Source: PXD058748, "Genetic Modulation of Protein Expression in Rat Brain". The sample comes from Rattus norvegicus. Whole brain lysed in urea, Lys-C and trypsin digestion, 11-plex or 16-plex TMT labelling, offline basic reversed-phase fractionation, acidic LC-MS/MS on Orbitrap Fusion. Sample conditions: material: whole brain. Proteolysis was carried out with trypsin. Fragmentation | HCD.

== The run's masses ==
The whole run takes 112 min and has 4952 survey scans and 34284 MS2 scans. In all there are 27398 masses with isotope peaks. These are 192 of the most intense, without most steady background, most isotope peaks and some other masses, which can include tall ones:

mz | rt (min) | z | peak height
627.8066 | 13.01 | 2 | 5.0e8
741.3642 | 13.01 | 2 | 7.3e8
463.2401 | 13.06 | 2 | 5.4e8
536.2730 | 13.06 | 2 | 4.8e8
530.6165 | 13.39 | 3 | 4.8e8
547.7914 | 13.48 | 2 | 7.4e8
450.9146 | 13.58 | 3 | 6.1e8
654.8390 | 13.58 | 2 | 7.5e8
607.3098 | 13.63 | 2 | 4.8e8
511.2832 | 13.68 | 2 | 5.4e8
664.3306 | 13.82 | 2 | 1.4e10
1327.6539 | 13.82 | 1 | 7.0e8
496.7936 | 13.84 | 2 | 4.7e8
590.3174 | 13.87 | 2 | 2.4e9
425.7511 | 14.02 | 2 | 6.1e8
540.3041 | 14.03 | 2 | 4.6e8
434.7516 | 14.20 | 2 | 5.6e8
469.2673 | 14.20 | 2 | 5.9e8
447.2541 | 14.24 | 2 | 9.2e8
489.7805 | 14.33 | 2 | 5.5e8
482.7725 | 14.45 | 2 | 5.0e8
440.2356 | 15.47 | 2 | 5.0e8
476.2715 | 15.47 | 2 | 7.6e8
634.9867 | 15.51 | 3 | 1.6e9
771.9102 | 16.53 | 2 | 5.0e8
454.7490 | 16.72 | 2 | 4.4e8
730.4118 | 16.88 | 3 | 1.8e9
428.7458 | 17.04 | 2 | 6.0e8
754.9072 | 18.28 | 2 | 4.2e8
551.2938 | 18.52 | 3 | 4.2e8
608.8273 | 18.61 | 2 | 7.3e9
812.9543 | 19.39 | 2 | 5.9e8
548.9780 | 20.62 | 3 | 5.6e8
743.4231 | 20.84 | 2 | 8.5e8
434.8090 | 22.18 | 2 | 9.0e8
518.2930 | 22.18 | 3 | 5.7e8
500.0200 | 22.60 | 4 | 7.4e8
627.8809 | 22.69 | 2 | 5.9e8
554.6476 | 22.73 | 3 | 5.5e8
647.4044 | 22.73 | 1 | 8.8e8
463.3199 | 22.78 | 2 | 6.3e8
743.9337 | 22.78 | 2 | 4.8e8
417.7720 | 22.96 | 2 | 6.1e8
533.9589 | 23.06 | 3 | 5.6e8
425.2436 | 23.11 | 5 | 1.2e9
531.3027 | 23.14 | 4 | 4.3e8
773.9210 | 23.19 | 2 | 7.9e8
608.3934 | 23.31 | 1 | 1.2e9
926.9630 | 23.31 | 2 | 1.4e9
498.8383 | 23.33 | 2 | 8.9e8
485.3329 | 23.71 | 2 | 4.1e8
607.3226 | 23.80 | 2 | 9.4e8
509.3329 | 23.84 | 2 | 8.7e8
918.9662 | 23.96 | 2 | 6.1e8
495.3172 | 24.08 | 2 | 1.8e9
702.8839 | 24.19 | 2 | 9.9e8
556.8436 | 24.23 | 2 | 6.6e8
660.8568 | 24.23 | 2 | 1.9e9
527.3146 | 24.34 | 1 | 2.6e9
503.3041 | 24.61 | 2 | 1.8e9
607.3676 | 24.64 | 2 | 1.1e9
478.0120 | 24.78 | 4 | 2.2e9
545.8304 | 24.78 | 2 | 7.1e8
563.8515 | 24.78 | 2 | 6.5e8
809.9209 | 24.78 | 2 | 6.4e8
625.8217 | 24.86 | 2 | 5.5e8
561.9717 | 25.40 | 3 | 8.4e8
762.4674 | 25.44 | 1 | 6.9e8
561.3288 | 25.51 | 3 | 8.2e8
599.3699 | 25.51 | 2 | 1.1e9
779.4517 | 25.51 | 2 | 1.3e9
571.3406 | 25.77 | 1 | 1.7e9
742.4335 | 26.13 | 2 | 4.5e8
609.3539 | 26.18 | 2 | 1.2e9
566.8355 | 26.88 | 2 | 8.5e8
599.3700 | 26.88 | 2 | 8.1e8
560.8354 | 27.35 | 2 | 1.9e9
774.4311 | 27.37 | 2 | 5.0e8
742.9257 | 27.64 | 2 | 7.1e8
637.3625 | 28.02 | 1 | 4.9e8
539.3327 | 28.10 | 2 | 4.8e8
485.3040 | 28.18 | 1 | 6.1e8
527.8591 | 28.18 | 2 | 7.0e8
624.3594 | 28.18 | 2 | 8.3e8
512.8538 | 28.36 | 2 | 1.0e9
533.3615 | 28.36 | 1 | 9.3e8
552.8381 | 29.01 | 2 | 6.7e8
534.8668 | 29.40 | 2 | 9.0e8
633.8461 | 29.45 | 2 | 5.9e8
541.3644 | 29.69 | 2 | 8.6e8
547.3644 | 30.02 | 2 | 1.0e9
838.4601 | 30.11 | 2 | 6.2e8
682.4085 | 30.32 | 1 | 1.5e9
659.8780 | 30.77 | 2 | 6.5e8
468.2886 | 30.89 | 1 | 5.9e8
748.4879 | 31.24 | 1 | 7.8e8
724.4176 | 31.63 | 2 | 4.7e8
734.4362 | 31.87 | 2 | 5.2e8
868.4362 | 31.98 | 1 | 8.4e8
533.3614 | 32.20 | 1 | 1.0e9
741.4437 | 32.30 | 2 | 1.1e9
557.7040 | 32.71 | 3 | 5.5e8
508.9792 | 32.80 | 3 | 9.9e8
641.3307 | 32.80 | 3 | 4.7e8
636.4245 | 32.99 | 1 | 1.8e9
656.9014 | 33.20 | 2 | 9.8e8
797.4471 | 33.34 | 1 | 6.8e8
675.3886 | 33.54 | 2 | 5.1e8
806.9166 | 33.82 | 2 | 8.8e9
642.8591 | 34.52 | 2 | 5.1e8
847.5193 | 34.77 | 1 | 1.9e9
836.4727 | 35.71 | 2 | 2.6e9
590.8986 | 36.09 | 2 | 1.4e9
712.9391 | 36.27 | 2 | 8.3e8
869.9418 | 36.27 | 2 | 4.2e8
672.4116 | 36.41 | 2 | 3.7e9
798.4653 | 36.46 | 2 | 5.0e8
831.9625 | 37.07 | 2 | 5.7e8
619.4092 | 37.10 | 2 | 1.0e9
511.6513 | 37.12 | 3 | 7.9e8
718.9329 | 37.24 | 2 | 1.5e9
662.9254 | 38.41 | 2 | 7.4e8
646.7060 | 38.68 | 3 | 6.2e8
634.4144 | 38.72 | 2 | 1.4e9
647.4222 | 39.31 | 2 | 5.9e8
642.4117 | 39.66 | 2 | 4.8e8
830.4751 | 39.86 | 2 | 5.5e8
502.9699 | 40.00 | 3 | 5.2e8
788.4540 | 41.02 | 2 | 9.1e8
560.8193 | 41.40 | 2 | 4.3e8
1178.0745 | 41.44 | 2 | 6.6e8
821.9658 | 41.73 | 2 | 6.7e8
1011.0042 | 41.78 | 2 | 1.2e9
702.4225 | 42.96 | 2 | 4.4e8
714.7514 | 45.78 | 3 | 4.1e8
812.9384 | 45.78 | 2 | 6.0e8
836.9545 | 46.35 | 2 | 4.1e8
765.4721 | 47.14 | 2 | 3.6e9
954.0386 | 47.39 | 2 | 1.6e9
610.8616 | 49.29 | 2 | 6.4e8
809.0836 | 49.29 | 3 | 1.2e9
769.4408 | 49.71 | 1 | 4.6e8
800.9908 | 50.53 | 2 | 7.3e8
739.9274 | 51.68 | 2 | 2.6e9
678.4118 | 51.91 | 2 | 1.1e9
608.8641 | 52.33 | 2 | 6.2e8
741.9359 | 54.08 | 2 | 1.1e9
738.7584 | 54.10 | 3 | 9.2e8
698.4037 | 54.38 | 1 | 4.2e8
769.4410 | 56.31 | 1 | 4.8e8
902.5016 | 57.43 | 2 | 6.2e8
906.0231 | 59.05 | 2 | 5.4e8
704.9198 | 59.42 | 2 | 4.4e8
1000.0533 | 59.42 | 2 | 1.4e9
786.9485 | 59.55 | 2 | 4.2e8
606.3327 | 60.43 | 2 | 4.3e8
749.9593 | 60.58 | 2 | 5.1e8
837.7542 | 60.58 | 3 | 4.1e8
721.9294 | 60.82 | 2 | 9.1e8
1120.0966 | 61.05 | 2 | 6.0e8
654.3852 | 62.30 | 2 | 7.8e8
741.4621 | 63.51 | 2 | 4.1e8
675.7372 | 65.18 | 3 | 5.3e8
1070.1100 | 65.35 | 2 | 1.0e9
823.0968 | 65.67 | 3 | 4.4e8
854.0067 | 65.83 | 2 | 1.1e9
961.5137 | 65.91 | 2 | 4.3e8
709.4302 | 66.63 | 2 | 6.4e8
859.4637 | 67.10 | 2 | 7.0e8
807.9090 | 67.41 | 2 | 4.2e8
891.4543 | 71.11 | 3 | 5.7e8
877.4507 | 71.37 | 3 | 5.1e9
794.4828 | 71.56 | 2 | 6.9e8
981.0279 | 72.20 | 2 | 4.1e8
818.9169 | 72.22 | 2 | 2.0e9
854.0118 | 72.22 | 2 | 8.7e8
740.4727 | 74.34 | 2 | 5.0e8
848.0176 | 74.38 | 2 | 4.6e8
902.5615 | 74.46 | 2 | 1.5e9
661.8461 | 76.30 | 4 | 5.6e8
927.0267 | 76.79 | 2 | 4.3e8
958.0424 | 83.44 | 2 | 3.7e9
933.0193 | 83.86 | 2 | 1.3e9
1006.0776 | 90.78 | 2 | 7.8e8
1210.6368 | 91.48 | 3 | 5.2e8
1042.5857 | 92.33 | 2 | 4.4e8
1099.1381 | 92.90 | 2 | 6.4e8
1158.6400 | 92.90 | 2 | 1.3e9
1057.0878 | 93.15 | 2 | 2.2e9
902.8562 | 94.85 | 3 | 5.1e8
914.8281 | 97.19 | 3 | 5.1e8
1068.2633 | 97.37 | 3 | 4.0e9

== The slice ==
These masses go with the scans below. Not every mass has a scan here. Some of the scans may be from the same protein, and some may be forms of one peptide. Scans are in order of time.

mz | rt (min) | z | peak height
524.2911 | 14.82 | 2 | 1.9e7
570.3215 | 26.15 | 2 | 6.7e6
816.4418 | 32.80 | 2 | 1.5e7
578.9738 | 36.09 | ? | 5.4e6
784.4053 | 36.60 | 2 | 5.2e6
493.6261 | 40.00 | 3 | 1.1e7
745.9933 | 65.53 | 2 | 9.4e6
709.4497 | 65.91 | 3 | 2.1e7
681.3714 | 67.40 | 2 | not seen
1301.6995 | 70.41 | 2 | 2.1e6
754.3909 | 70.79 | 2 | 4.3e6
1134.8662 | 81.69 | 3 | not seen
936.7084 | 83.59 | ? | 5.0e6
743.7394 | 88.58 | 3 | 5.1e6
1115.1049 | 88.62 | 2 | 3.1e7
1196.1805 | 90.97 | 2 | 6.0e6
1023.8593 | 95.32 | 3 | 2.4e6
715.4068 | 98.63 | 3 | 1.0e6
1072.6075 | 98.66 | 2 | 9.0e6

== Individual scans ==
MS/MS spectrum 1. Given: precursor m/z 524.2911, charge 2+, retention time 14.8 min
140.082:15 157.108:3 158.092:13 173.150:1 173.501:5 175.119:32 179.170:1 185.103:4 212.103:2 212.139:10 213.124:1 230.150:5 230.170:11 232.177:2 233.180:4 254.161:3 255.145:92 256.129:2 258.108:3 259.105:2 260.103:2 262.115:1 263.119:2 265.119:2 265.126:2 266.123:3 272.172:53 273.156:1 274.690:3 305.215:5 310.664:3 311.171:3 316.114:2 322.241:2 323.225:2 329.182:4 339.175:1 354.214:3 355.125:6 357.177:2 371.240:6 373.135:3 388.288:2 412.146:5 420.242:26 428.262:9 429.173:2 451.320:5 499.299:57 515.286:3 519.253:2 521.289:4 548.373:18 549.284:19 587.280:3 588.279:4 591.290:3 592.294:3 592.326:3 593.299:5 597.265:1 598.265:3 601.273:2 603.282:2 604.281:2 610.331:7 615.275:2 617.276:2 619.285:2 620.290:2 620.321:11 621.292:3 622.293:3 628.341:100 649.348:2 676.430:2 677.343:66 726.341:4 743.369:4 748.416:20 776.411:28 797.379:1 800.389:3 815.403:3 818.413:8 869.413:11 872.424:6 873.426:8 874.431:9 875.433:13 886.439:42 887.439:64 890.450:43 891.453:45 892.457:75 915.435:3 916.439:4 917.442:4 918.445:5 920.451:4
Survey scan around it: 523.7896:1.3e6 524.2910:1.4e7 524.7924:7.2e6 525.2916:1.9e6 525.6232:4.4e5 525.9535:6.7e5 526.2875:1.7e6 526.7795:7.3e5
Identified fragments: y1 +R at 175.12, y2 +P at 272.17, y3 +V at 371.24, y4 +G at 428.26, y5 +A at 499.30, y6 +E at 628.34, b1 +[TMTpro]-D at 420.24, b2 +E at 549.28, b3 +A at 620.32, b4 +G at 677.34, b5 +V at 776.41, y1-H2O at 157.11, y1-NH3 at 158.09, y2-H2O at 254.16, y2-NH3 at 255.15, y3-NH3 at 354.21, y6-H2O at 610.33, a2 at 521.29, a3 at 592.33, a4 at 649.35, a5 at 748.42, precursor-H2O(2+) at 515.29, int. EAG at 258.11, int. EAGV at 357.18, whole tag at 305.22
Interpretation: [TMTpro]-DEAGVPR
Assignment confidence: near certain
Source protein: Liprin-alpha-3 (Ppfia3, Q91Z79)

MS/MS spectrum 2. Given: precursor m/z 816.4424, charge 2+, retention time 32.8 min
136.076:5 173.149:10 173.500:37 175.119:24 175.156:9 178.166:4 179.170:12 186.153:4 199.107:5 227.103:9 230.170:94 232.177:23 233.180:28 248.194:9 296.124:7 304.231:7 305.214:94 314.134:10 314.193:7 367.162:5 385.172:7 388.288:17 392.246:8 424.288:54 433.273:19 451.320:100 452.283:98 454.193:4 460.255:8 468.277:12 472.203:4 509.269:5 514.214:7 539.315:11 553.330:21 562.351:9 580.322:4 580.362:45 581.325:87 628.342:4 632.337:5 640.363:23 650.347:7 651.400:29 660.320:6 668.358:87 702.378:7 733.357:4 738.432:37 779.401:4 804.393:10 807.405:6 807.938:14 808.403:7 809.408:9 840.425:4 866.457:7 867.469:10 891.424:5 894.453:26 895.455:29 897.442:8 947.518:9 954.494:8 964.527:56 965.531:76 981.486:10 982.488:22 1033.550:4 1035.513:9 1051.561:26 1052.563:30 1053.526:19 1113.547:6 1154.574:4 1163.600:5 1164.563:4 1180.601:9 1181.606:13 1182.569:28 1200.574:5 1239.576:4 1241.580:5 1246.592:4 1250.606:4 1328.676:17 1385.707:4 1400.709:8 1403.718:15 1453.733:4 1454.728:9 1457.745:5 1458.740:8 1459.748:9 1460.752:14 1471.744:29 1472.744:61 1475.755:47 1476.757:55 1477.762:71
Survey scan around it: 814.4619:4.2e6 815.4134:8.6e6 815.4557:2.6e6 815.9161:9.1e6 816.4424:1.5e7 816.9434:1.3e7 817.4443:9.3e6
Identified fragments: y1 +K[TMTpro] at 451.32, y2 +E at 580.36, y3 +A at 651.40, y4 +S at 738.43, y5 +E at 867.47, y6 +P at 964.53, y7 +S at 1051.56, y8 +E at 1180.60, b1 +[TMTpro]-F at 452.28, b2 +E at 581.33, b3 +S at 668.36, b5 +PE at 894.45, b6 +S at 981.49, y2-H2O at 562.35, y7-H2O at 1033.55, b3-H2O at 650.35, a1 at 424.29, a2 at 553.33, a3 at 640.36, a5 at 866.46, int. ESP-H2O at 296.12, int. ESP at 314.13, int. PESA at 385.17, int. PESAE at 514.21, whole tag at 305.21, b5 M+1 at 895.46, y7 M+1 at 1052.56
Interpretation: [TMTpro]-FESPESAEK[TMTpro]
Assignment confidence: near certain
Source protein: Myelin expression factor 2 (Myef2, A0A0G2K402)

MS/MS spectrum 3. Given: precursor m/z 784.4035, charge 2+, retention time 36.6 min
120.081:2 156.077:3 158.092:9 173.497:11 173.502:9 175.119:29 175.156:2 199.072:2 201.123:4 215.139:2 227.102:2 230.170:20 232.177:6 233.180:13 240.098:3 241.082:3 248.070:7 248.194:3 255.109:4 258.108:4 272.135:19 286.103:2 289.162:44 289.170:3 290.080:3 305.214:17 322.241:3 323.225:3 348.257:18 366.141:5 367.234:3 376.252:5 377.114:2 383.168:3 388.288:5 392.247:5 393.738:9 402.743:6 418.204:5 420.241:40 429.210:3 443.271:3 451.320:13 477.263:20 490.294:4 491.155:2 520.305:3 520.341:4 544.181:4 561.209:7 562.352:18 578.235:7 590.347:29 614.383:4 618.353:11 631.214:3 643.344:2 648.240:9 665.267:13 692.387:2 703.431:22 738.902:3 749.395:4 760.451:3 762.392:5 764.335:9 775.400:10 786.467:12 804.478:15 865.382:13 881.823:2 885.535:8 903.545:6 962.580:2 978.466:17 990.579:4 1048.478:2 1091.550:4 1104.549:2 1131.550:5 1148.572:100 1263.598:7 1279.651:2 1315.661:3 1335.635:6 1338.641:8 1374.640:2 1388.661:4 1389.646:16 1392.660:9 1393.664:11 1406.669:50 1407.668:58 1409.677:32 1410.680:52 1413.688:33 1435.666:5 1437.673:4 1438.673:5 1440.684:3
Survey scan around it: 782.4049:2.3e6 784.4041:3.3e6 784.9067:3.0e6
Identified fragments: y1 +R at 175.12, y2 +N at 289.16, y3 +E at 418.20, y4 +C[Carbamidomethyl] at 578.24, y5 +S at 665.27, y6 +V at 764.34, y7 +T at 865.38, y8 +L at 978.47, y9 +I at 1091.55, y10 +G at 1148.57, b1 +[TMTpro]-D at 420.24, b2 +G at 477.26, b3 +I at 590.35, b4 +L at 703.43, b5 +T at 804.48, b6 +V at 903.55, b7 +S at 990.58, b9 +C[Carbamidomethyl]E at 1279.65, y1-NH3 at 158.09, y2-NH3 at 272.14, y4-NH3 at 561.21, y5-NH3 at 648.24, y10-NH3 at 1131.55, b5-H2O at 786.47, b6-H2O at 885.54, a1 at 392.25, a3 at 562.35, a7 at 962.58, precursor-H2O(2+) at 775.40, int. TV at 201.12, int. LT at 215.14, int. SC[Carbamidomethyl] at 248.07, int. C[Carbamidomethyl]E at 290.08, int. SC[Carbamidomethyl]E at 377.11, int. SC[Carbamidomethyl]EN at 491.16, whole tag at 305.21
Interpretation: [TMTpro]-DGILTVSC[Carbamidomethyl]ENR
Assignment confidence: near certain
Source protein: SLIT and NTRK-like family, member 5 (Slitrk5, M0R9U3)

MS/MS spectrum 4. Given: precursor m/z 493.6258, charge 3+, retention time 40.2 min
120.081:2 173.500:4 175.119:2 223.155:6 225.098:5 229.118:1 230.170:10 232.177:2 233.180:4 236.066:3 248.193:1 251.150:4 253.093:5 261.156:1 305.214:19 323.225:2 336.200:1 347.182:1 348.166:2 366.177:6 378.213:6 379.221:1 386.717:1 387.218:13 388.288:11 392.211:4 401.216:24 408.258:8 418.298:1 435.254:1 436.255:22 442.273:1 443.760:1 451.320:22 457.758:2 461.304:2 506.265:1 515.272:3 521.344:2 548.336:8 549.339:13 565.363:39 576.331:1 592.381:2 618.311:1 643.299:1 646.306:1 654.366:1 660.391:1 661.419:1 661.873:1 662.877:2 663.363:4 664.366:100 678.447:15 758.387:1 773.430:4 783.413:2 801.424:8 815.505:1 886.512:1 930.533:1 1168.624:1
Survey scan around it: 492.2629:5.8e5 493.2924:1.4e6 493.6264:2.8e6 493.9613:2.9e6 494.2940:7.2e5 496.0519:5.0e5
Identified fragments: y1 +K[TMTpro] at 451.32, y2 +N at 565.36, y3 +L at 678.45, y4 +H at 815.51, y4(2+) at 408.26, y5 +D at 930.53, b1 +[TMTpro]-M at 436.26, b2 +L at 549.34, b3 +D at 664.37, b4 +H at 801.42, b4(2+) at 401.22, b5(2+) +L at 457.76, y2-NH3 at 548.34, y3-NH3 at 661.42, b4-H2O at 783.41, b4-H2O(2+) at 392.21, b6-NH3(2+) at 506.27, a2 at 521.34, a4 at 773.43, int. HL-CO at 223.16, int. DH-CO at 225.10, int. LD at 229.12, int. HL at 251.15, int. DH at 253.09, int. LDH at 366.18, whole tag at 305.21
Interpretation: [TMTpro]-MLDHLNK[TMTpro]
Assignment confidence: near certain
Source protein: Liprin-alpha-3 (Ppfia3, Q91Z79)

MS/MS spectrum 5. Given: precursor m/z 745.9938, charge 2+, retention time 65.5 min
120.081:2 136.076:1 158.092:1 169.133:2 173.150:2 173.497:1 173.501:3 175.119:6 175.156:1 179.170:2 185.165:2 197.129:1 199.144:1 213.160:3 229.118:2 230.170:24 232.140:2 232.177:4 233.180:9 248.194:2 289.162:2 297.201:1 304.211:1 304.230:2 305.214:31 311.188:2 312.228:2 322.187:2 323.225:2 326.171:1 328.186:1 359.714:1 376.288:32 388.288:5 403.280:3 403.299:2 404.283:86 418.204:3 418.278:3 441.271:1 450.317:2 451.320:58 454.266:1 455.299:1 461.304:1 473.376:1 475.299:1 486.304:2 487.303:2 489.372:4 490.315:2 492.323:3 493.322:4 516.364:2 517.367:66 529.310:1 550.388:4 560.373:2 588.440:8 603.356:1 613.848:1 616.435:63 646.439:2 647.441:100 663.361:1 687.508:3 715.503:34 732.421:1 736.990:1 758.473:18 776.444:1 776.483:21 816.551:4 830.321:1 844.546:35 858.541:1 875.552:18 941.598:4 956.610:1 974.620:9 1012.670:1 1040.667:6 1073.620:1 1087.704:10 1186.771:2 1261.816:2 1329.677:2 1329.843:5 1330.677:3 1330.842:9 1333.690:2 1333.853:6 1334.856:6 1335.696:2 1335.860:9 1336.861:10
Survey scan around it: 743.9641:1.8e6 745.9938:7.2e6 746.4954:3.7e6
Identified fragments: y1 +K[TMTpro] at 451.32, y2 +V at 550.39, y3 +P at 647.44, y4 +E at 776.48, y5 +V at 875.55, y6 +V at 974.62, y7 +L at 1087.70, b1 +[TMTpro]-V at 404.28, b2 +L at 517.37, b3 +V at 616.44, b4 +V at 715.50, b5 +E at 844.55, b6 +P at 941.60, b7 +V at 1040.67, y4-H2O at 758.47, y6-H2O at 956.61, a1 at 376.29, a2 at 489.37, a3 at 588.44, a4 at 687.51, a5 at 816.55, a7 at 1012.67, precursor-H2O(2+) at 736.99, int. PV-CO at 169.13, int. LV-CO at 185.17, int. PV at 197.13, int. VV at 199.14, int. LV at 213.16, int. VE at 229.12, int. LVV at 312.23, int. VEP at 326.17, int. VVE at 328.19, int. LVVE at 441.27, whole tag at 305.21
Interpretation: [TMTpro]-VLVVEPVK[TMTpro]
Assignment confidence: near certain
Source protein: Trafficking protein particle complex subunit 14 (Trappc14, A0A0G2KAX2)

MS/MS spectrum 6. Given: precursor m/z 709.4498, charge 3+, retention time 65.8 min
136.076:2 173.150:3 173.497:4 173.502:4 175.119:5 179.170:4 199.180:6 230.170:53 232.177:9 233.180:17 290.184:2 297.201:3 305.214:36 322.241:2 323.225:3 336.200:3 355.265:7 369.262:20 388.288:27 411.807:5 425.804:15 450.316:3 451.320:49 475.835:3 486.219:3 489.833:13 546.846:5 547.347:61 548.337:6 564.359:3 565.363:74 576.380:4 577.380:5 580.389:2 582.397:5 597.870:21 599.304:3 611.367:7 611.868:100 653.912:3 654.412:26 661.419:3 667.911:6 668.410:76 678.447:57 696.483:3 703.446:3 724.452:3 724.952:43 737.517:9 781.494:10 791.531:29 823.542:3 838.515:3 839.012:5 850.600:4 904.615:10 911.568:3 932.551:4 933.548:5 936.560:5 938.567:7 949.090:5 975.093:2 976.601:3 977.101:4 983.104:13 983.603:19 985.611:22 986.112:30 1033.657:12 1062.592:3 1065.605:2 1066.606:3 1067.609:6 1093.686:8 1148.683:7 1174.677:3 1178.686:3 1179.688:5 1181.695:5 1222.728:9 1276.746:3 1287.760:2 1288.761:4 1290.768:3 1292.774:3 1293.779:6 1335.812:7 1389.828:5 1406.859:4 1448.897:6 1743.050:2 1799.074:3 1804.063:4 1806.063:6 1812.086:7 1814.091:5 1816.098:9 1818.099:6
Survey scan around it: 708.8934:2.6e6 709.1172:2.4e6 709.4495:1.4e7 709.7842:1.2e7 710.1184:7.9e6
Identified fragments: y1 +K[TMTpro] at 451.32, y2 +N at 565.36, y3 +L at 678.45, y4 +L at 791.53, y5 +L at 904.62, y6 +E at 1033.66, y7 +D at 1148.68, y8 +Q at 1276.75, y9 +L at 1389.83, b1 +[TMTpro]-K[TMTpro] at 737.52, b1(2+) at 369.26, b2 +L at 850.60, b2(2+) at 425.80, b3(2+) +Q at 489.83, b4 +D at 1093.69, b4(2+) at 547.35, b5 +E at 1222.73, b5(2+) at 611.87, b6 +L at 1335.81, b6(2+) at 668.41, b7 +L at 1448.90, b7(2+) at 724.95, b8(2+) +L at 781.49, b9(2+) +N at 838.52, y2-NH3 at 548.34, y3-NH3 at 661.42, precursor-H2O(3+) at 703.45, int. LQDE at 486.22, whole tag at 305.21, b9(2+) M+1 at 839.01
Interpretation: [TMTpro]-K[TMTpro]LQDELLLNK[TMTpro]
Assignment confidence: near certain
Source protein: Liprin-alpha-3 (Ppfia3, Q91Z79)

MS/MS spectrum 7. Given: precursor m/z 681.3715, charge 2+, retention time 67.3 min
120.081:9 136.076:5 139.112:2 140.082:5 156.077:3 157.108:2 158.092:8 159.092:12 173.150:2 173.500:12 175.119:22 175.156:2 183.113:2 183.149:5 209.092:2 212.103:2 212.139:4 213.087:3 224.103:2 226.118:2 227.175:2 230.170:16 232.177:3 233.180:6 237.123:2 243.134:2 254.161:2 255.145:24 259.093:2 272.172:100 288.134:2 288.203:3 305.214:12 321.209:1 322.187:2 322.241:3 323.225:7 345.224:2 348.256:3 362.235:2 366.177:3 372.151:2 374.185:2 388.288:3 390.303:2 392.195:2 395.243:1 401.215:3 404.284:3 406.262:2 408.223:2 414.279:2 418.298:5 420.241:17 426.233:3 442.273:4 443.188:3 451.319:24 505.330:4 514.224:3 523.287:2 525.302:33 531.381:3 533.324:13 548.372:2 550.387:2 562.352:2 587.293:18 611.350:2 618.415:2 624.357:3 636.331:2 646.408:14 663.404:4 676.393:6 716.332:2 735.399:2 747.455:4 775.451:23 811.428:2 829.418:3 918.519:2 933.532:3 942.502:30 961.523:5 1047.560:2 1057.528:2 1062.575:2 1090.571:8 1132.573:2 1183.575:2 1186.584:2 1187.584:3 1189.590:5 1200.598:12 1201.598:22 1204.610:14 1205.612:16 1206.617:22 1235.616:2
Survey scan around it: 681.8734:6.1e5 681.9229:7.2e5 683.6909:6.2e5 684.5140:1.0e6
Identified fragments: y1 +R at 175.12, y2 +P at 272.17, y3 +E at 401.22, y4 +W at 587.29, y5 +E at 716.33, y6 +L at 829.42, y7 +L at 942.50, b1 +[TMTpro]-D at 420.24, b2 +L at 533.32, b3 +L at 646.41, b4 +E at 775.45, b5 +W at 961.52, b6 +E at 1090.57, y1-H2O at 157.11, y1-NH3 at 158.09, y2-H2O at 254.16, y2-NH3 at 255.15, a2 at 505.33, a3 at 618.42, a4 at 747.46, a5 at 933.53, a6 at 1062.58, int. LL at 227.18, int. LE at 243.13, imm W at 159.09, whole tag at 305.21
Interpretation: [TMTpro]-DLLEWEPR
Assignment confidence: near certain
Source protein: Microtubule crosslinking factor 2 (Mtcl2, A0A8I5ZZ05)

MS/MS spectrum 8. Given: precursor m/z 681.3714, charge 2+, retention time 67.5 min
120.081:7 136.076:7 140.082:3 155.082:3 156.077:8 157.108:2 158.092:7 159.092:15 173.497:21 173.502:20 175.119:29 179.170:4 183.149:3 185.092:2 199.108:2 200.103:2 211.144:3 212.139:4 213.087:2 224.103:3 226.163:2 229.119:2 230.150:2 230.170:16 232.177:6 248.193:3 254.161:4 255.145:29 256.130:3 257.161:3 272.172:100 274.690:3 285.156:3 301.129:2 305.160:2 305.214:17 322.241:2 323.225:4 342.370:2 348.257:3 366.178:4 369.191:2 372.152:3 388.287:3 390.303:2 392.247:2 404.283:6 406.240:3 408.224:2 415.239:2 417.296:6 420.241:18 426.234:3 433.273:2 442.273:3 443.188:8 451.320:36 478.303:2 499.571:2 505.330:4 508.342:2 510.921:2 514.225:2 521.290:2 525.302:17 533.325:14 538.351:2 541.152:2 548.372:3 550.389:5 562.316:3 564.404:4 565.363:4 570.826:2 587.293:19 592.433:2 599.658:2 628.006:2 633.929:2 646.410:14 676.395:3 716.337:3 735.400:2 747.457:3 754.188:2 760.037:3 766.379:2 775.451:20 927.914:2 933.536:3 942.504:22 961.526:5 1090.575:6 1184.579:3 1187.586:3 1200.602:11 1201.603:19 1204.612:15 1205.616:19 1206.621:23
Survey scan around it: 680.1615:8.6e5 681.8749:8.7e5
Same precursor as scan 7 and at about the same time. Shared peaks include that scan's b4, b5, b6, y1, y2, y4, y5 and y7.
Identified fragments: y1 +R at 175.12, y2 +P at 272.17, y4 +WE at 587.29, y5 +E at 716.34, y7 +LL at 942.50, b1 +[TMTpro]-D at 420.24, b2 +L at 533.33, b3 +L at 646.41, b4 +E at 775.45, b5 +W at 961.53, b6 +E at 1090.58, y1-H2O at 157.11, y1-NH3 at 158.09, y2-H2O at 254.16, y2-NH3 at 255.15, a1 at 392.25, a2 at 505.33, a4 at 747.46, a5 at 933.54, imm W at 159.09, whole tag at 305.21
Interpretation: [TMTpro]-DLLEWEPR
Assignment confidence: near certain
Source protein: Microtubule crosslinking factor 2 (Mtcl2, A0A8I5ZZ05)

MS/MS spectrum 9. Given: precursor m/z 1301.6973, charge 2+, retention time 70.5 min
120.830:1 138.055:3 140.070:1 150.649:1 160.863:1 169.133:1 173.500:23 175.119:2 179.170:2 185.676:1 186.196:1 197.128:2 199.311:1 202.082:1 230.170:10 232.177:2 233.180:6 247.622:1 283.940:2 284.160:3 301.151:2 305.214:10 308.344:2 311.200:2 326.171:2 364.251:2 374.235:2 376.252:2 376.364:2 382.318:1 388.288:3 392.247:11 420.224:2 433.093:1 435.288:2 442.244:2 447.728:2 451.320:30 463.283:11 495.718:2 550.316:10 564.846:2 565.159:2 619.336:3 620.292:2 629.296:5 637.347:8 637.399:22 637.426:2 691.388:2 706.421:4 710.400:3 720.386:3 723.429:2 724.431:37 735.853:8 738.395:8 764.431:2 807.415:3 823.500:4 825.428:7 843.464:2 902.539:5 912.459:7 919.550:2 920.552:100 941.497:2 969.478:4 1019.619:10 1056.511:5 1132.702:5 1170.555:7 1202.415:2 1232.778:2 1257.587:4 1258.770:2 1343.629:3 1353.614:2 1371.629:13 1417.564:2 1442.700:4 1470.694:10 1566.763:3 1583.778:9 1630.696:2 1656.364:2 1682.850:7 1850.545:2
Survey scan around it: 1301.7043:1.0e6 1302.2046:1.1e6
Identified fragments: y1 +K[TMTpro] at 451.32, y2 +W at 637.40, y3 +S at 724.43, y4 +V at 823.50, y5 +P at 920.55, y6 +V at 1019.62, y7 +L at 1132.70, b1 +[TMTpro]-S at 392.25, b2 +A at 463.28, b3 +S at 550.32, b4 +S at 637.35, b5 +T at 738.40, b6 +S at 825.43, b7 +S at 912.46, b8 +G at 969.48, b9 +S at 1056.51, b10 +N at 1170.56, b11 +S at 1257.59, b12 +N at 1371.63, b13 +V at 1470.69, b14 +L at 1583.78, b15 +V at 1682.85, y3-H2O at 706.42, y5-H2O at 902.54, b4-H2O at 619.34, b5-H2O at 720.39, b6-H2O at 807.42, b12-H2O at 1353.61, b14-NH3 at 1566.76, a1 at 364.25, a2 at 435.29, a5 at 710.40, a12 at 1343.63, a13 at 1442.70, int. VP-CO at 169.13, int. VP at 197.13, int. SN at 202.08, int. PVS at 284.16, int. SNV at 301.15, whole tag at 305.21
Interpretation: [TMTpro]-SASSTSSGSNSNVLVPVSWK[TMTpro]
Assignment confidence: near certain
Source protein: FRY microtubule binding protein (Fry, A0A096MKB4)

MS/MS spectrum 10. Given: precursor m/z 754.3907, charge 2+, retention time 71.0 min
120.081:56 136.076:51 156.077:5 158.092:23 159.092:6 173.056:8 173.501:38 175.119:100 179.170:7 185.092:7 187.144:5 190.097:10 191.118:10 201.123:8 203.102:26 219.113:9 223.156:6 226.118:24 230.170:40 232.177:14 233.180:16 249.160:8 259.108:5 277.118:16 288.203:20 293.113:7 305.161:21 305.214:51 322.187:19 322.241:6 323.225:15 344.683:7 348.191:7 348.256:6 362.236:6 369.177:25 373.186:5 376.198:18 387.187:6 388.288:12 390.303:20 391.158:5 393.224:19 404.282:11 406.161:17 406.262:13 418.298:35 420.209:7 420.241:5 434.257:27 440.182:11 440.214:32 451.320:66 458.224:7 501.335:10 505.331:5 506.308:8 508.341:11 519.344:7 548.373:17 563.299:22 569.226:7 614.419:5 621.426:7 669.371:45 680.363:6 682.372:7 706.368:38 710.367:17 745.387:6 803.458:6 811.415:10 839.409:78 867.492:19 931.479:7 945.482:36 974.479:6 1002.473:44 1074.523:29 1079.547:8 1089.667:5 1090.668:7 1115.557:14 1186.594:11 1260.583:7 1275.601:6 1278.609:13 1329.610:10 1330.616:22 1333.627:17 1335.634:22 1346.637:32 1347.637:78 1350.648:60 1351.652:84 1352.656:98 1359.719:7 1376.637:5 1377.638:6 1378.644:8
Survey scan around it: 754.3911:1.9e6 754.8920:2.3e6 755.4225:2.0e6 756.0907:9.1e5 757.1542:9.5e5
Identified fragments: y1 +R at 175.12, y2 +F at 322.19, y3 +A at 393.22, y4 +I at 506.31, y5 +Y at 669.37, y7 +FE at 945.48, y8 +E at 1074.52, b1 +[TMTpro]-E at 434.26, b2 +E at 563.30, b3 +F at 710.37, b4 +E at 839.41, b5 +Y at 1002.47, b6 +I at 1115.56, b7 +A at 1186.59, y1-NH3 at 158.09, y2-NH3 at 305.16, y3-NH3 at 376.20, a1 at 406.26, a3 at 682.37, a4 at 811.42, a5 at 974.48, precursor-H2O(2+) at 745.39, int. YIA at 348.19, int. EFE at 406.16, int. FEY at 440.18, int. EFEY at 569.23, imm F at 120.08, imm Y at 136.08, whole tag at 305.21
Interpretation: [TMTpro]-EEFEYIAFR
Assignment confidence: near certain
Source protein: Endoplasmic reticulum junction formation protein lunapark (Lnpk, A6HMC2)

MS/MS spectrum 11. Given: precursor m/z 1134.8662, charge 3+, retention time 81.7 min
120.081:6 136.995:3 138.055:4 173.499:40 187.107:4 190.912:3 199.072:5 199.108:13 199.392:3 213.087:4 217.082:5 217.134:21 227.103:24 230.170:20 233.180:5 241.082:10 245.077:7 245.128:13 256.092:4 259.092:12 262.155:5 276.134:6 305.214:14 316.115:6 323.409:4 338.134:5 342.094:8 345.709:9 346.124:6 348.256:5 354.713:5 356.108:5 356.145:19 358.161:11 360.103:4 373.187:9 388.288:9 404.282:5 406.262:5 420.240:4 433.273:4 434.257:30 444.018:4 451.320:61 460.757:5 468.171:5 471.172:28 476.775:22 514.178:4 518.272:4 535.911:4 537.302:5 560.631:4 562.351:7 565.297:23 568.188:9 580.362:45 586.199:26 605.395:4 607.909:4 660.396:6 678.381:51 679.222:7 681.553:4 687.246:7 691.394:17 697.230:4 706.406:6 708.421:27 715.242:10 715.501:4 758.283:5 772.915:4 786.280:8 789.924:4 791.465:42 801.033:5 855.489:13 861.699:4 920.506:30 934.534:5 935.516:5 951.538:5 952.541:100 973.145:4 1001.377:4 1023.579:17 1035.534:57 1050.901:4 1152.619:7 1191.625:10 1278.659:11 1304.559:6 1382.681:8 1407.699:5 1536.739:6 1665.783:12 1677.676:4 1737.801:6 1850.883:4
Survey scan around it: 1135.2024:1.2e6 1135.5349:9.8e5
Identified fragments: y1 +K[TMTpro] at 451.32, y2 +E at 580.36, y3 +Q at 708.42, y3(2+) at 354.71, y4 +F at 855.49, y5 +P at 952.54, y5(2+) at 476.78, y6 +A at 1023.58, y7 +E at 1152.62, y9 +DD at 1382.68, y12 +PEE at 1737.80, b1 +[TMTpro]-E at 434.26, b2 +M at 565.30, b3 +L at 678.38, b4 +L at 791.47, b5 +E at 920.51, b6 +D at 1035.53, b8 +VG at 1191.63, b9 +S at 1278.66, b10 +E at 1407.70, b11 +E at 1536.74, b12 +E at 1665.78, y2-H2O at 562.35, y3-NH3 at 691.39, y3-H2O(2+) at 345.71, y5-H2O at 934.53, y5-NH3 at 935.52, a1 at 406.26, a2 at 537.30, int. SE-H2O at 199.07, int. EP-CO at 199.11, int. SE at 217.08, int. PF-CO at 217.13, int. EP at 227.10, int. EE-H2O at 241.08, int. ED at 245.08, int. PF at 245.13, int. EE at 259.09, int. FQ at 276.13, int. DEA at 316.12, int. EEP-H2O at 338.13, int. EDD-H2O at 342.09, int. SEE at 346.12, int. EEP at 356.15, int. LED at 358.16, int. EDD at 360.10, int. PFQ at 373.19, int. PEED at 471.17, int. PEEDD at 586.20, int. PEEDDE at 715.24, imm F at 120.08, whole tag at 305.21
Interpretation: [TMTpro]-EMLLEDVGSEEEPEEDDEAPFQEK[TMTpro]
Assignment confidence: near certain
Source protein: Nuclear ubiquitous casein and cyclin-dependent kinase substrate 1 (Nucks1, Q9EPJ0)

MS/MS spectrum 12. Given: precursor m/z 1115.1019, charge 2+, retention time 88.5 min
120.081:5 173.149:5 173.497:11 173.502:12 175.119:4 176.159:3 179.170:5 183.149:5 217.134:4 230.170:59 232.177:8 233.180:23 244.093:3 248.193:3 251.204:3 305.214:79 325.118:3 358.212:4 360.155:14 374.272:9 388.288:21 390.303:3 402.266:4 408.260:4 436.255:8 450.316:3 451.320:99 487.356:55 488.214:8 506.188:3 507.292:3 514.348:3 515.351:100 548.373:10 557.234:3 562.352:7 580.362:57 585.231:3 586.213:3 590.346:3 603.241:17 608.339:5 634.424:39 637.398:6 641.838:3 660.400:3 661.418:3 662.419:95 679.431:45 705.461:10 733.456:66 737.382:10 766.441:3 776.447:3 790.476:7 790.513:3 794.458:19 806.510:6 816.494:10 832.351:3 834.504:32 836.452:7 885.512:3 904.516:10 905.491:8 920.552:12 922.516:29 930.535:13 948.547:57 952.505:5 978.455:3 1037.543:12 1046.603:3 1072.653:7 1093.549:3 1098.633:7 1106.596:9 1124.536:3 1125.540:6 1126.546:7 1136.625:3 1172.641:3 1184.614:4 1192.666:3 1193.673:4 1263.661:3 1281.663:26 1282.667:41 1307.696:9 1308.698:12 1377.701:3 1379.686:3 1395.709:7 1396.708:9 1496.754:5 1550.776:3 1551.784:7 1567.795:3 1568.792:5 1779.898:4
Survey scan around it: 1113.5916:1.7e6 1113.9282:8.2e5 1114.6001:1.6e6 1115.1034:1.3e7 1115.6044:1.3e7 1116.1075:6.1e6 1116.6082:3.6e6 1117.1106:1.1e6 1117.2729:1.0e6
Identified fragments: y1 +K[TMTpro] at 451.32, y2 +E at 580.36, y3 +V at 679.43, y4 +D at 794.46, y5 +Q at 922.52, y6 +D at 1037.54, y7 +F at 1184.61, y8 +P at 1281.66, y9 +N at 1395.71, y10 +T at 1496.75, y11 +A at 1567.80, b1 +[TMTpro]-P at 402.27, b2 +L at 515.35, b3 +F at 662.42, b4 +A at 733.46, b5 +T at 834.50, b6 +N at 948.55, b8 +PF at 1192.67, b9 +D at 1307.70, b11 +QD at 1550.78, y2-H2O at 562.35, y3-H2O at 661.42, y4-H2O at 776.45, y5-NH3 at 905.49, y8-H2O at 1263.66, y9-H2O at 1377.70, b5-H2O at 816.49, b6-H2O at 930.54, a1 at 374.27, a2 at 487.36, a3 at 634.42, a4 at 705.46, a5 at 806.51, a6 at 920.55, precursor-NH3(2+) at 1106.60, int. DQ at 244.09, int. PFD at 360.16, int. PFDQ at 488.21, int. FDQD at 506.19, int. PFDQD at 603.24, imm F at 120.08, whole tag at 305.21, b8 M+1 at 1193.67, y8 M+1 at 1282.67, b9 M+1 at 1308.70, y9 M+1 at 1396.71, y11 M+1 at 1568.79
Interpretation: [TMTpro]-PLFATNPFDQDVEK[TMTpro]
Assignment confidence: near certain
Source protein: RCG55706 (Stam, A0A0G2K9W6)
Likely also present: [TMTpro]-MATEVAADALGEEWK[TMTpro] (2+, m/z 1115.09): b2 at 507.29, b3 at 608.34, y2 at 637.40, b4 at 737.38, y3 at 766.44, b5 at 836.45, y5 at 952.51, b8 at 1093.55, y7 at 1136.63

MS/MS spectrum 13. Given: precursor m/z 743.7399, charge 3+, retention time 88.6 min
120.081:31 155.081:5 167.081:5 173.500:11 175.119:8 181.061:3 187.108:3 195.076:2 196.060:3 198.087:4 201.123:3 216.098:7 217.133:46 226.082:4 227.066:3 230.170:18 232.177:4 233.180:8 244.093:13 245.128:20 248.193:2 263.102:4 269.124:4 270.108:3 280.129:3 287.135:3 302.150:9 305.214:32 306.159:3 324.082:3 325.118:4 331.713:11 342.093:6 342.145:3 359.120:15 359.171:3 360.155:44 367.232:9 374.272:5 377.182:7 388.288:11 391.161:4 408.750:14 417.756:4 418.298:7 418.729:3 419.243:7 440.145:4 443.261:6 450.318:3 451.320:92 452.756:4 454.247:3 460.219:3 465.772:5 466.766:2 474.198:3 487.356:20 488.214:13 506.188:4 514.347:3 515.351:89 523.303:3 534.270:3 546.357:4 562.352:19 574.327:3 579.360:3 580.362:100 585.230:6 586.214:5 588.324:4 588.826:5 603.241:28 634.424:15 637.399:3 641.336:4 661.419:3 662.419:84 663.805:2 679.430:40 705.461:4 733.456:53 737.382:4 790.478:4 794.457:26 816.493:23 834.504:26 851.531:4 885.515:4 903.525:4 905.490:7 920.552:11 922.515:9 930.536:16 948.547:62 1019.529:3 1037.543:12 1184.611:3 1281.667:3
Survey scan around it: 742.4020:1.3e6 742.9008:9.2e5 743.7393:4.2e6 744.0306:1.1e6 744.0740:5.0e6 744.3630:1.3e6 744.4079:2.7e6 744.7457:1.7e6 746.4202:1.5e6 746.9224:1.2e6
Same neutral mass as scan 12, in a different charge state and at about the same time. The peaks in common include scan 12's y1, y2, y3, y4, y5, y6, y7 and y8.
Identified fragments: y1 +K[TMTpro] at 451.32, y2 +E at 580.36, y3 +V at 679.43, y4 +D at 794.46, y5 +Q at 922.52, y6 +D at 1037.54, y7 +F at 1184.61, y8 +P at 1281.67, y8(2+) at 641.34, b2 +[TMTpro]-PL at 515.35, b3 +F at 662.42, b4 +A at 733.46, b5 +T at 834.50, b6 +N at 948.55, y2-H2O at 562.35, y3-H2O at 661.42, y5-NH3 at 905.49, y5-H2O(2+) at 452.76, y6-H2O at 1019.53, b5-H2O at 816.49, b6-H2O at 930.54, a1 at 374.27, a2 at 487.36, a3 at 634.42, a4 at 705.46, a6 at 920.55, int. TN-H2O at 198.09, int. TN at 216.10, int. PF-CO at 217.13, int. DQ at 244.09, int. PF at 245.13, int. FD at 263.10, int. ATN-H2O at 269.12, int. ATN at 287.14, int. DQD at 359.12, int. NPF at 359.17, int. PFD at 360.16, int. FDQ at 391.16, int. TNPF at 460.22, int. NPFD at 474.20, int. PFDQ at 488.21, int. FDQD at 506.19, int. PFDQD at 603.24, imm F at 120.08, whole tag at 305.21
Interpretation: [TMTpro]-PLFATNPFDQDVEK[TMTpro]
Assignment confidence: near certain
Source protein: RCG55706 (Stam, A0A0G2K9W6)

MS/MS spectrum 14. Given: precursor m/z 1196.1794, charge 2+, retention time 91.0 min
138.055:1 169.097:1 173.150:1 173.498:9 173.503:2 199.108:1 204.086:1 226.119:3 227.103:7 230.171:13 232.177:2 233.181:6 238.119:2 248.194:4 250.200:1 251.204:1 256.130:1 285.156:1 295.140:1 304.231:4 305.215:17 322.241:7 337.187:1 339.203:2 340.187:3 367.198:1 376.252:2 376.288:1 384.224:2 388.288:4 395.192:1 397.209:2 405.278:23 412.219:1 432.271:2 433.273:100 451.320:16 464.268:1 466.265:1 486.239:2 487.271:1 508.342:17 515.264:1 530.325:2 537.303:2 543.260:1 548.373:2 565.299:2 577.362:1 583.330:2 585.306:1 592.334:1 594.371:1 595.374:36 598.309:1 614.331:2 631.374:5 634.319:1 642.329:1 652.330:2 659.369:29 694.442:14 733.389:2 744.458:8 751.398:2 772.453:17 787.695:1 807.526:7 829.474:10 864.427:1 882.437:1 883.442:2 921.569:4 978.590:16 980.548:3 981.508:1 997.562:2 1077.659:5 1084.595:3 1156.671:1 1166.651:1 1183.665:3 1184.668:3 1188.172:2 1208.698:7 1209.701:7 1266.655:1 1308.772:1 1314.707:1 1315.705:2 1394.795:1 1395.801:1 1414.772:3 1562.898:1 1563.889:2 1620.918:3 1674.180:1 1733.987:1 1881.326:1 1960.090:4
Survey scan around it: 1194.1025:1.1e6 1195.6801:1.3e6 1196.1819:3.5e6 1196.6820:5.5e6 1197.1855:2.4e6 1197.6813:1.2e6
Identified fragments: y1 +K[TMTpro] at 451.32, y2 +G at 508.34, y3 +S at 595.37, y4 +V at 694.44, y5 +L at 807.53, y6 +N at 921.57, y7 +G at 978.59, y8 +V at 1077.66, y9 +M at 1208.70, y11 +SV at 1394.80, y13 +PA at 1562.90, b1 +[TMTpro]-Q at 433.27, b2 +P at 530.33, b3 +E at 659.37, b4 +I at 772.45, b5 +G at 829.47, b7 +PA at 997.56, b8 +S at 1084.60, b9 +V at 1183.67, b10 +M at 1314.71, y3-H2O at 577.36, a1 at 405.28, a3 at 631.37, a4 at 744.46, int. PA at 169.10, int. PE-CO at 199.11, int. GPA at 226.12, int. PE at 227.10, int. PAS-H2O at 238.12, int. PAS at 256.13, int. GNL at 285.16, int. IGPA at 339.20, int. PEI at 340.19, int. VGNL at 384.22, int. PEIG at 397.21, int. PASVM at 486.24, int. PEIGPA at 565.30, int. PASVMV at 585.31, whole tag at 305.22, b9 M+1 at 1184.67, y9 M+1 at 1209.70, b10 M+1 at 1315.71, y11 M+1 at 1395.80, y13 M+1 at 1563.89
Interpretation: [TMTpro]-QPEIGPASVMVGNLVSGK[TMTpro]
Assignment confidence: near certain
Source protein: Disco-interacting protein 2 homolog C (Dip2c, D3ZZB0)

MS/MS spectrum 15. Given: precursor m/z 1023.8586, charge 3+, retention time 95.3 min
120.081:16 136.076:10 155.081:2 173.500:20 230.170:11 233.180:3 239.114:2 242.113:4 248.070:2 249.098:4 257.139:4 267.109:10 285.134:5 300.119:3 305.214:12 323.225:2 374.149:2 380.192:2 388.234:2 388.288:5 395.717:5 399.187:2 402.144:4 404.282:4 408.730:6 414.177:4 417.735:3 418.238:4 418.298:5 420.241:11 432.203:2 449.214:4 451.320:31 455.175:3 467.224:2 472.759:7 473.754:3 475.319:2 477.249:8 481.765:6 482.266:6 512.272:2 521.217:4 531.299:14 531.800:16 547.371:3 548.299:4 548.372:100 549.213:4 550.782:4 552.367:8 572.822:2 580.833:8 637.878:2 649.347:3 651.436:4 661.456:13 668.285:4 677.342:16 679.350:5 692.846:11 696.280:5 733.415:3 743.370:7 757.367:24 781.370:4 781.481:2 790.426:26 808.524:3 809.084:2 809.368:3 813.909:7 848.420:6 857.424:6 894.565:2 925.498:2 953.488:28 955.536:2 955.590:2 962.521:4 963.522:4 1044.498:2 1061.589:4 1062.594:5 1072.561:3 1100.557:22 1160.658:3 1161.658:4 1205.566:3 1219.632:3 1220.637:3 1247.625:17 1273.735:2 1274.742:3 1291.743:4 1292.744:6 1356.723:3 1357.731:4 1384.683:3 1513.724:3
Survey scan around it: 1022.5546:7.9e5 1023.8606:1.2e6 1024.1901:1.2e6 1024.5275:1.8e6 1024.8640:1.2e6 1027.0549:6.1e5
Identified fragments: y1 +K[TMTpro] at 451.32, y2 +P at 548.37, y3 +L at 661.46, y4 +F at 808.52, y5 +F at 955.59, y9 at 1356.72, b1 +[TMTpro]-D at 420.24, b2 +Q at 548.30, b3 +E at 677.34, b4 +L at 790.43, b5 +Y at 953.49, b6 +F at 1100.56, b7 +F at 1247.63, b8 +H at 1384.68, b8(2+) at 692.85, b9 +E at 1513.72, b9(2+) at 757.37, b10(2+) +L at 813.91, b11(2+) +S at 857.42, b11-H2O(2+) at 848.42, a3 at 649.35, a5 at 925.50, a6 at 1072.56, a7 at 1219.63, int. PG at 155.08, int. HE-CO at 239.11, int. SPG at 242.11, int. SC[Carbamidomethyl] at 248.07, int. HE-H2O at 249.10, int. FH-CO at 257.14, int. HE at 267.11, int. FH at 285.13, int. HEL at 380.19, int. PGSC[Carbamidomethyl] at 402.14, int. FHE at 414.18, int. FFH at 432.20, int. C[Carbamidomethyl]FF at 455.18, int. HELS at 467.22, int. PGSC[Carbamidomethyl]F at 549.21, int. PGSC[Carbamidomethyl]FF at 696.28, imm F at 120.08, imm Y at 136.08, whole tag at 305.21, a7 M+1 at 1220.64, y9 M+1 at 1357.73
Interpretation: [TMTpro]-DQELYFFHELSPGSC[Carbamidomethyl]FFLPK[TMTpro]
Assignment confidence: near certain
Source protein: Threonine--tRNA ligase 1, cytoplasmic (Tars1, Q5XHY5)

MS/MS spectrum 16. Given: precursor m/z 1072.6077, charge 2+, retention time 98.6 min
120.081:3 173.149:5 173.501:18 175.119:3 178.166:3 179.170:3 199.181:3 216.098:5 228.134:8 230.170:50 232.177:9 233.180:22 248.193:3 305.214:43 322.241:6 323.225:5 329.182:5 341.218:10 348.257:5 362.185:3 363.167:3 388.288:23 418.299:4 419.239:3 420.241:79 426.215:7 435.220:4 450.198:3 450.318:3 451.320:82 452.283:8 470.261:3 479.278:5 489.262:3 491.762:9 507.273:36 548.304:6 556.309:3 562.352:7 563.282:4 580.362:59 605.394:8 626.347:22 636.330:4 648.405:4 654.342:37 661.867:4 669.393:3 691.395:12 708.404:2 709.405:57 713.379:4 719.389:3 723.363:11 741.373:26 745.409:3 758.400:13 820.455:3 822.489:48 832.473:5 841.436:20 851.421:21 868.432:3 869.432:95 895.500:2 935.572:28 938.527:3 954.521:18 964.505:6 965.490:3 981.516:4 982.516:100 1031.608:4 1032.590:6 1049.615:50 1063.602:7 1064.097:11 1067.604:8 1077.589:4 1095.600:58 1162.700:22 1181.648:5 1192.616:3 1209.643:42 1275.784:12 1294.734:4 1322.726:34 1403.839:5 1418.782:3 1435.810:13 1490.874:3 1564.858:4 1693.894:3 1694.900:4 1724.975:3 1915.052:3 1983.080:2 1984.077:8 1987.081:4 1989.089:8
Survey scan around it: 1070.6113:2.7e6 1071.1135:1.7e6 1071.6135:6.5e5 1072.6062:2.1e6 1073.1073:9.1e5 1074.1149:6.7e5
Identified fragments: y1 +K[TMTpro] at 451.32, y2 +E at 580.36, y3 +E at 709.41, y4 +L at 822.49, y5 +L at 935.57, y6 +N at 1049.62, y7 +I at 1162.70, y8 +L at 1275.78, y9 +Q at 1403.84, y10 +S at 1490.87, y12 +SF at 1724.98, b1 +[TMTpro]-D at 420.24, b2 +S at 507.27, b3 +F at 654.34, b4 +S at 741.37, b5 +Q at 869.43, b6 +L at 982.52, b7 +I at 1095.60, b8 +N at 1209.64, b9 +L at 1322.73, b10 +L at 1435.81, b11 +E at 1564.86, b12 +E at 1693.89, y2-H2O at 562.35, y3-H2O at 691.40, y6-H2O at 1031.61, y6-NH3 at 1032.59, b2-H2O at 489.26, b3-H2O at 636.33, b4-H2O at 723.36, b5-H2O at 851.42, b6-H2O at 964.51, b6-NH3 at 965.49, b7-H2O at 1077.59, b8-NH3 at 1192.62, b10-NH3 at 1418.78, a2 at 479.28, a3 at 626.35, a4 at 713.38, a5 at 841.44, a6 at 954.52, a7 at 1067.60, a8 at 1181.65, a9 at 1294.73, precursor-H2O(2+) at 1063.60, precursor-NH3(2+) at 1064.10, int. SQ at 216.10, int. IN at 228.13, int. SQL at 329.18, int. LIN at 341.22, int. FSQ at 363.17, int. SFSQ at 450.20, int. NLLE at 470.26, imm F at 120.08, whole tag at 305.21, b12 M+1 at 1694.90
Interpretation: [TMTpro]-DSFSQLINLLEEK[TMTpro]
Assignment confidence: near certain
Source protein: ADP-ribosylation factor like GTPase 15 (Arl15, A0ABK0LJG8)

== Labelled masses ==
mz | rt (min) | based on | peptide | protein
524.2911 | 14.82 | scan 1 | [TMTpro]-DEAGVPR | Ppfia3
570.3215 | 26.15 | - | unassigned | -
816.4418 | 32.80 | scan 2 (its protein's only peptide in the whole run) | [TMTpro]-FESPESAEK[TMTpro] | Myef2 (rests on one peptide)
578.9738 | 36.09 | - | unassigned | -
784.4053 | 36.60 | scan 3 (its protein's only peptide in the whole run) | [TMTpro]-DGILTVSC[Carbamidomethyl]ENR | Slitrk5 (rests on one peptide)
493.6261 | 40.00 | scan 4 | [TMTpro]-MLDHLNK[TMTpro] | Ppfia3
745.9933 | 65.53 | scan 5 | [TMTpro]-VLVVEPVK[TMTpro] | Trappc14
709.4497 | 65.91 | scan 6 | [TMTpro]-K[TMTpro]LQDELLLNK[TMTpro] | Ppfia3
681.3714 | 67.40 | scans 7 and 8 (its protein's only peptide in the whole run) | [TMTpro]-DLLEWEPR | Mtcl2 (rests on one peptide)
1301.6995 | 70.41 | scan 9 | [TMTpro]-SASSTSSGSNSNVLVPVSWK[TMTpro] | Fry
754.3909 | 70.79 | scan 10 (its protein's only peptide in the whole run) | [TMTpro]-EEFEYIAFR | Lnpk (rests on one peptide)
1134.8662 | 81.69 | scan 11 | [TMTpro]-EMLLEDVGSEEEPEEDDEAPFQEK[TMTpro] | Nucks1
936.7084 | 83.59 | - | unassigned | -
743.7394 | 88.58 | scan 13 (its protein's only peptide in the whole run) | [TMTpro]-PLFATNPFDQDVEK[TMTpro] | Stam (rests on one peptide)
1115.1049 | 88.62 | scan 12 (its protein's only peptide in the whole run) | [TMTpro]-PLFATNPFDQDVEK[TMTpro] | Stam (rests on one peptide)
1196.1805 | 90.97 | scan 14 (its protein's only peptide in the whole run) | [TMTpro]-QPEIGPASVMVGNLVSGK[TMTpro] | Dip2c (rests on one peptide)
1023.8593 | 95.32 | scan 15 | [TMTpro]-DQELYFFHELSPGSC[Carbamidomethyl]FFLPK[TMTpro] | Tars1
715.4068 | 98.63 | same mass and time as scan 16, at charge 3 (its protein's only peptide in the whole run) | [TMTpro]-DSFSQLINLLEEK[TMTpro] | Arl15 (rests on one peptide)
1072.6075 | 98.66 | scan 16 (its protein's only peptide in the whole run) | [TMTpro]-DSFSQLINLLEEK[TMTpro] | Arl15 (rests on one peptide)

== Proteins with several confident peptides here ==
- Scans 1, 4 and 6: 3 peptides of Liprin-alpha-3 (Ppfia3, Q91Z79). These scans cover residues 471-480, 696-702 and 981-987 of its 1192 residues.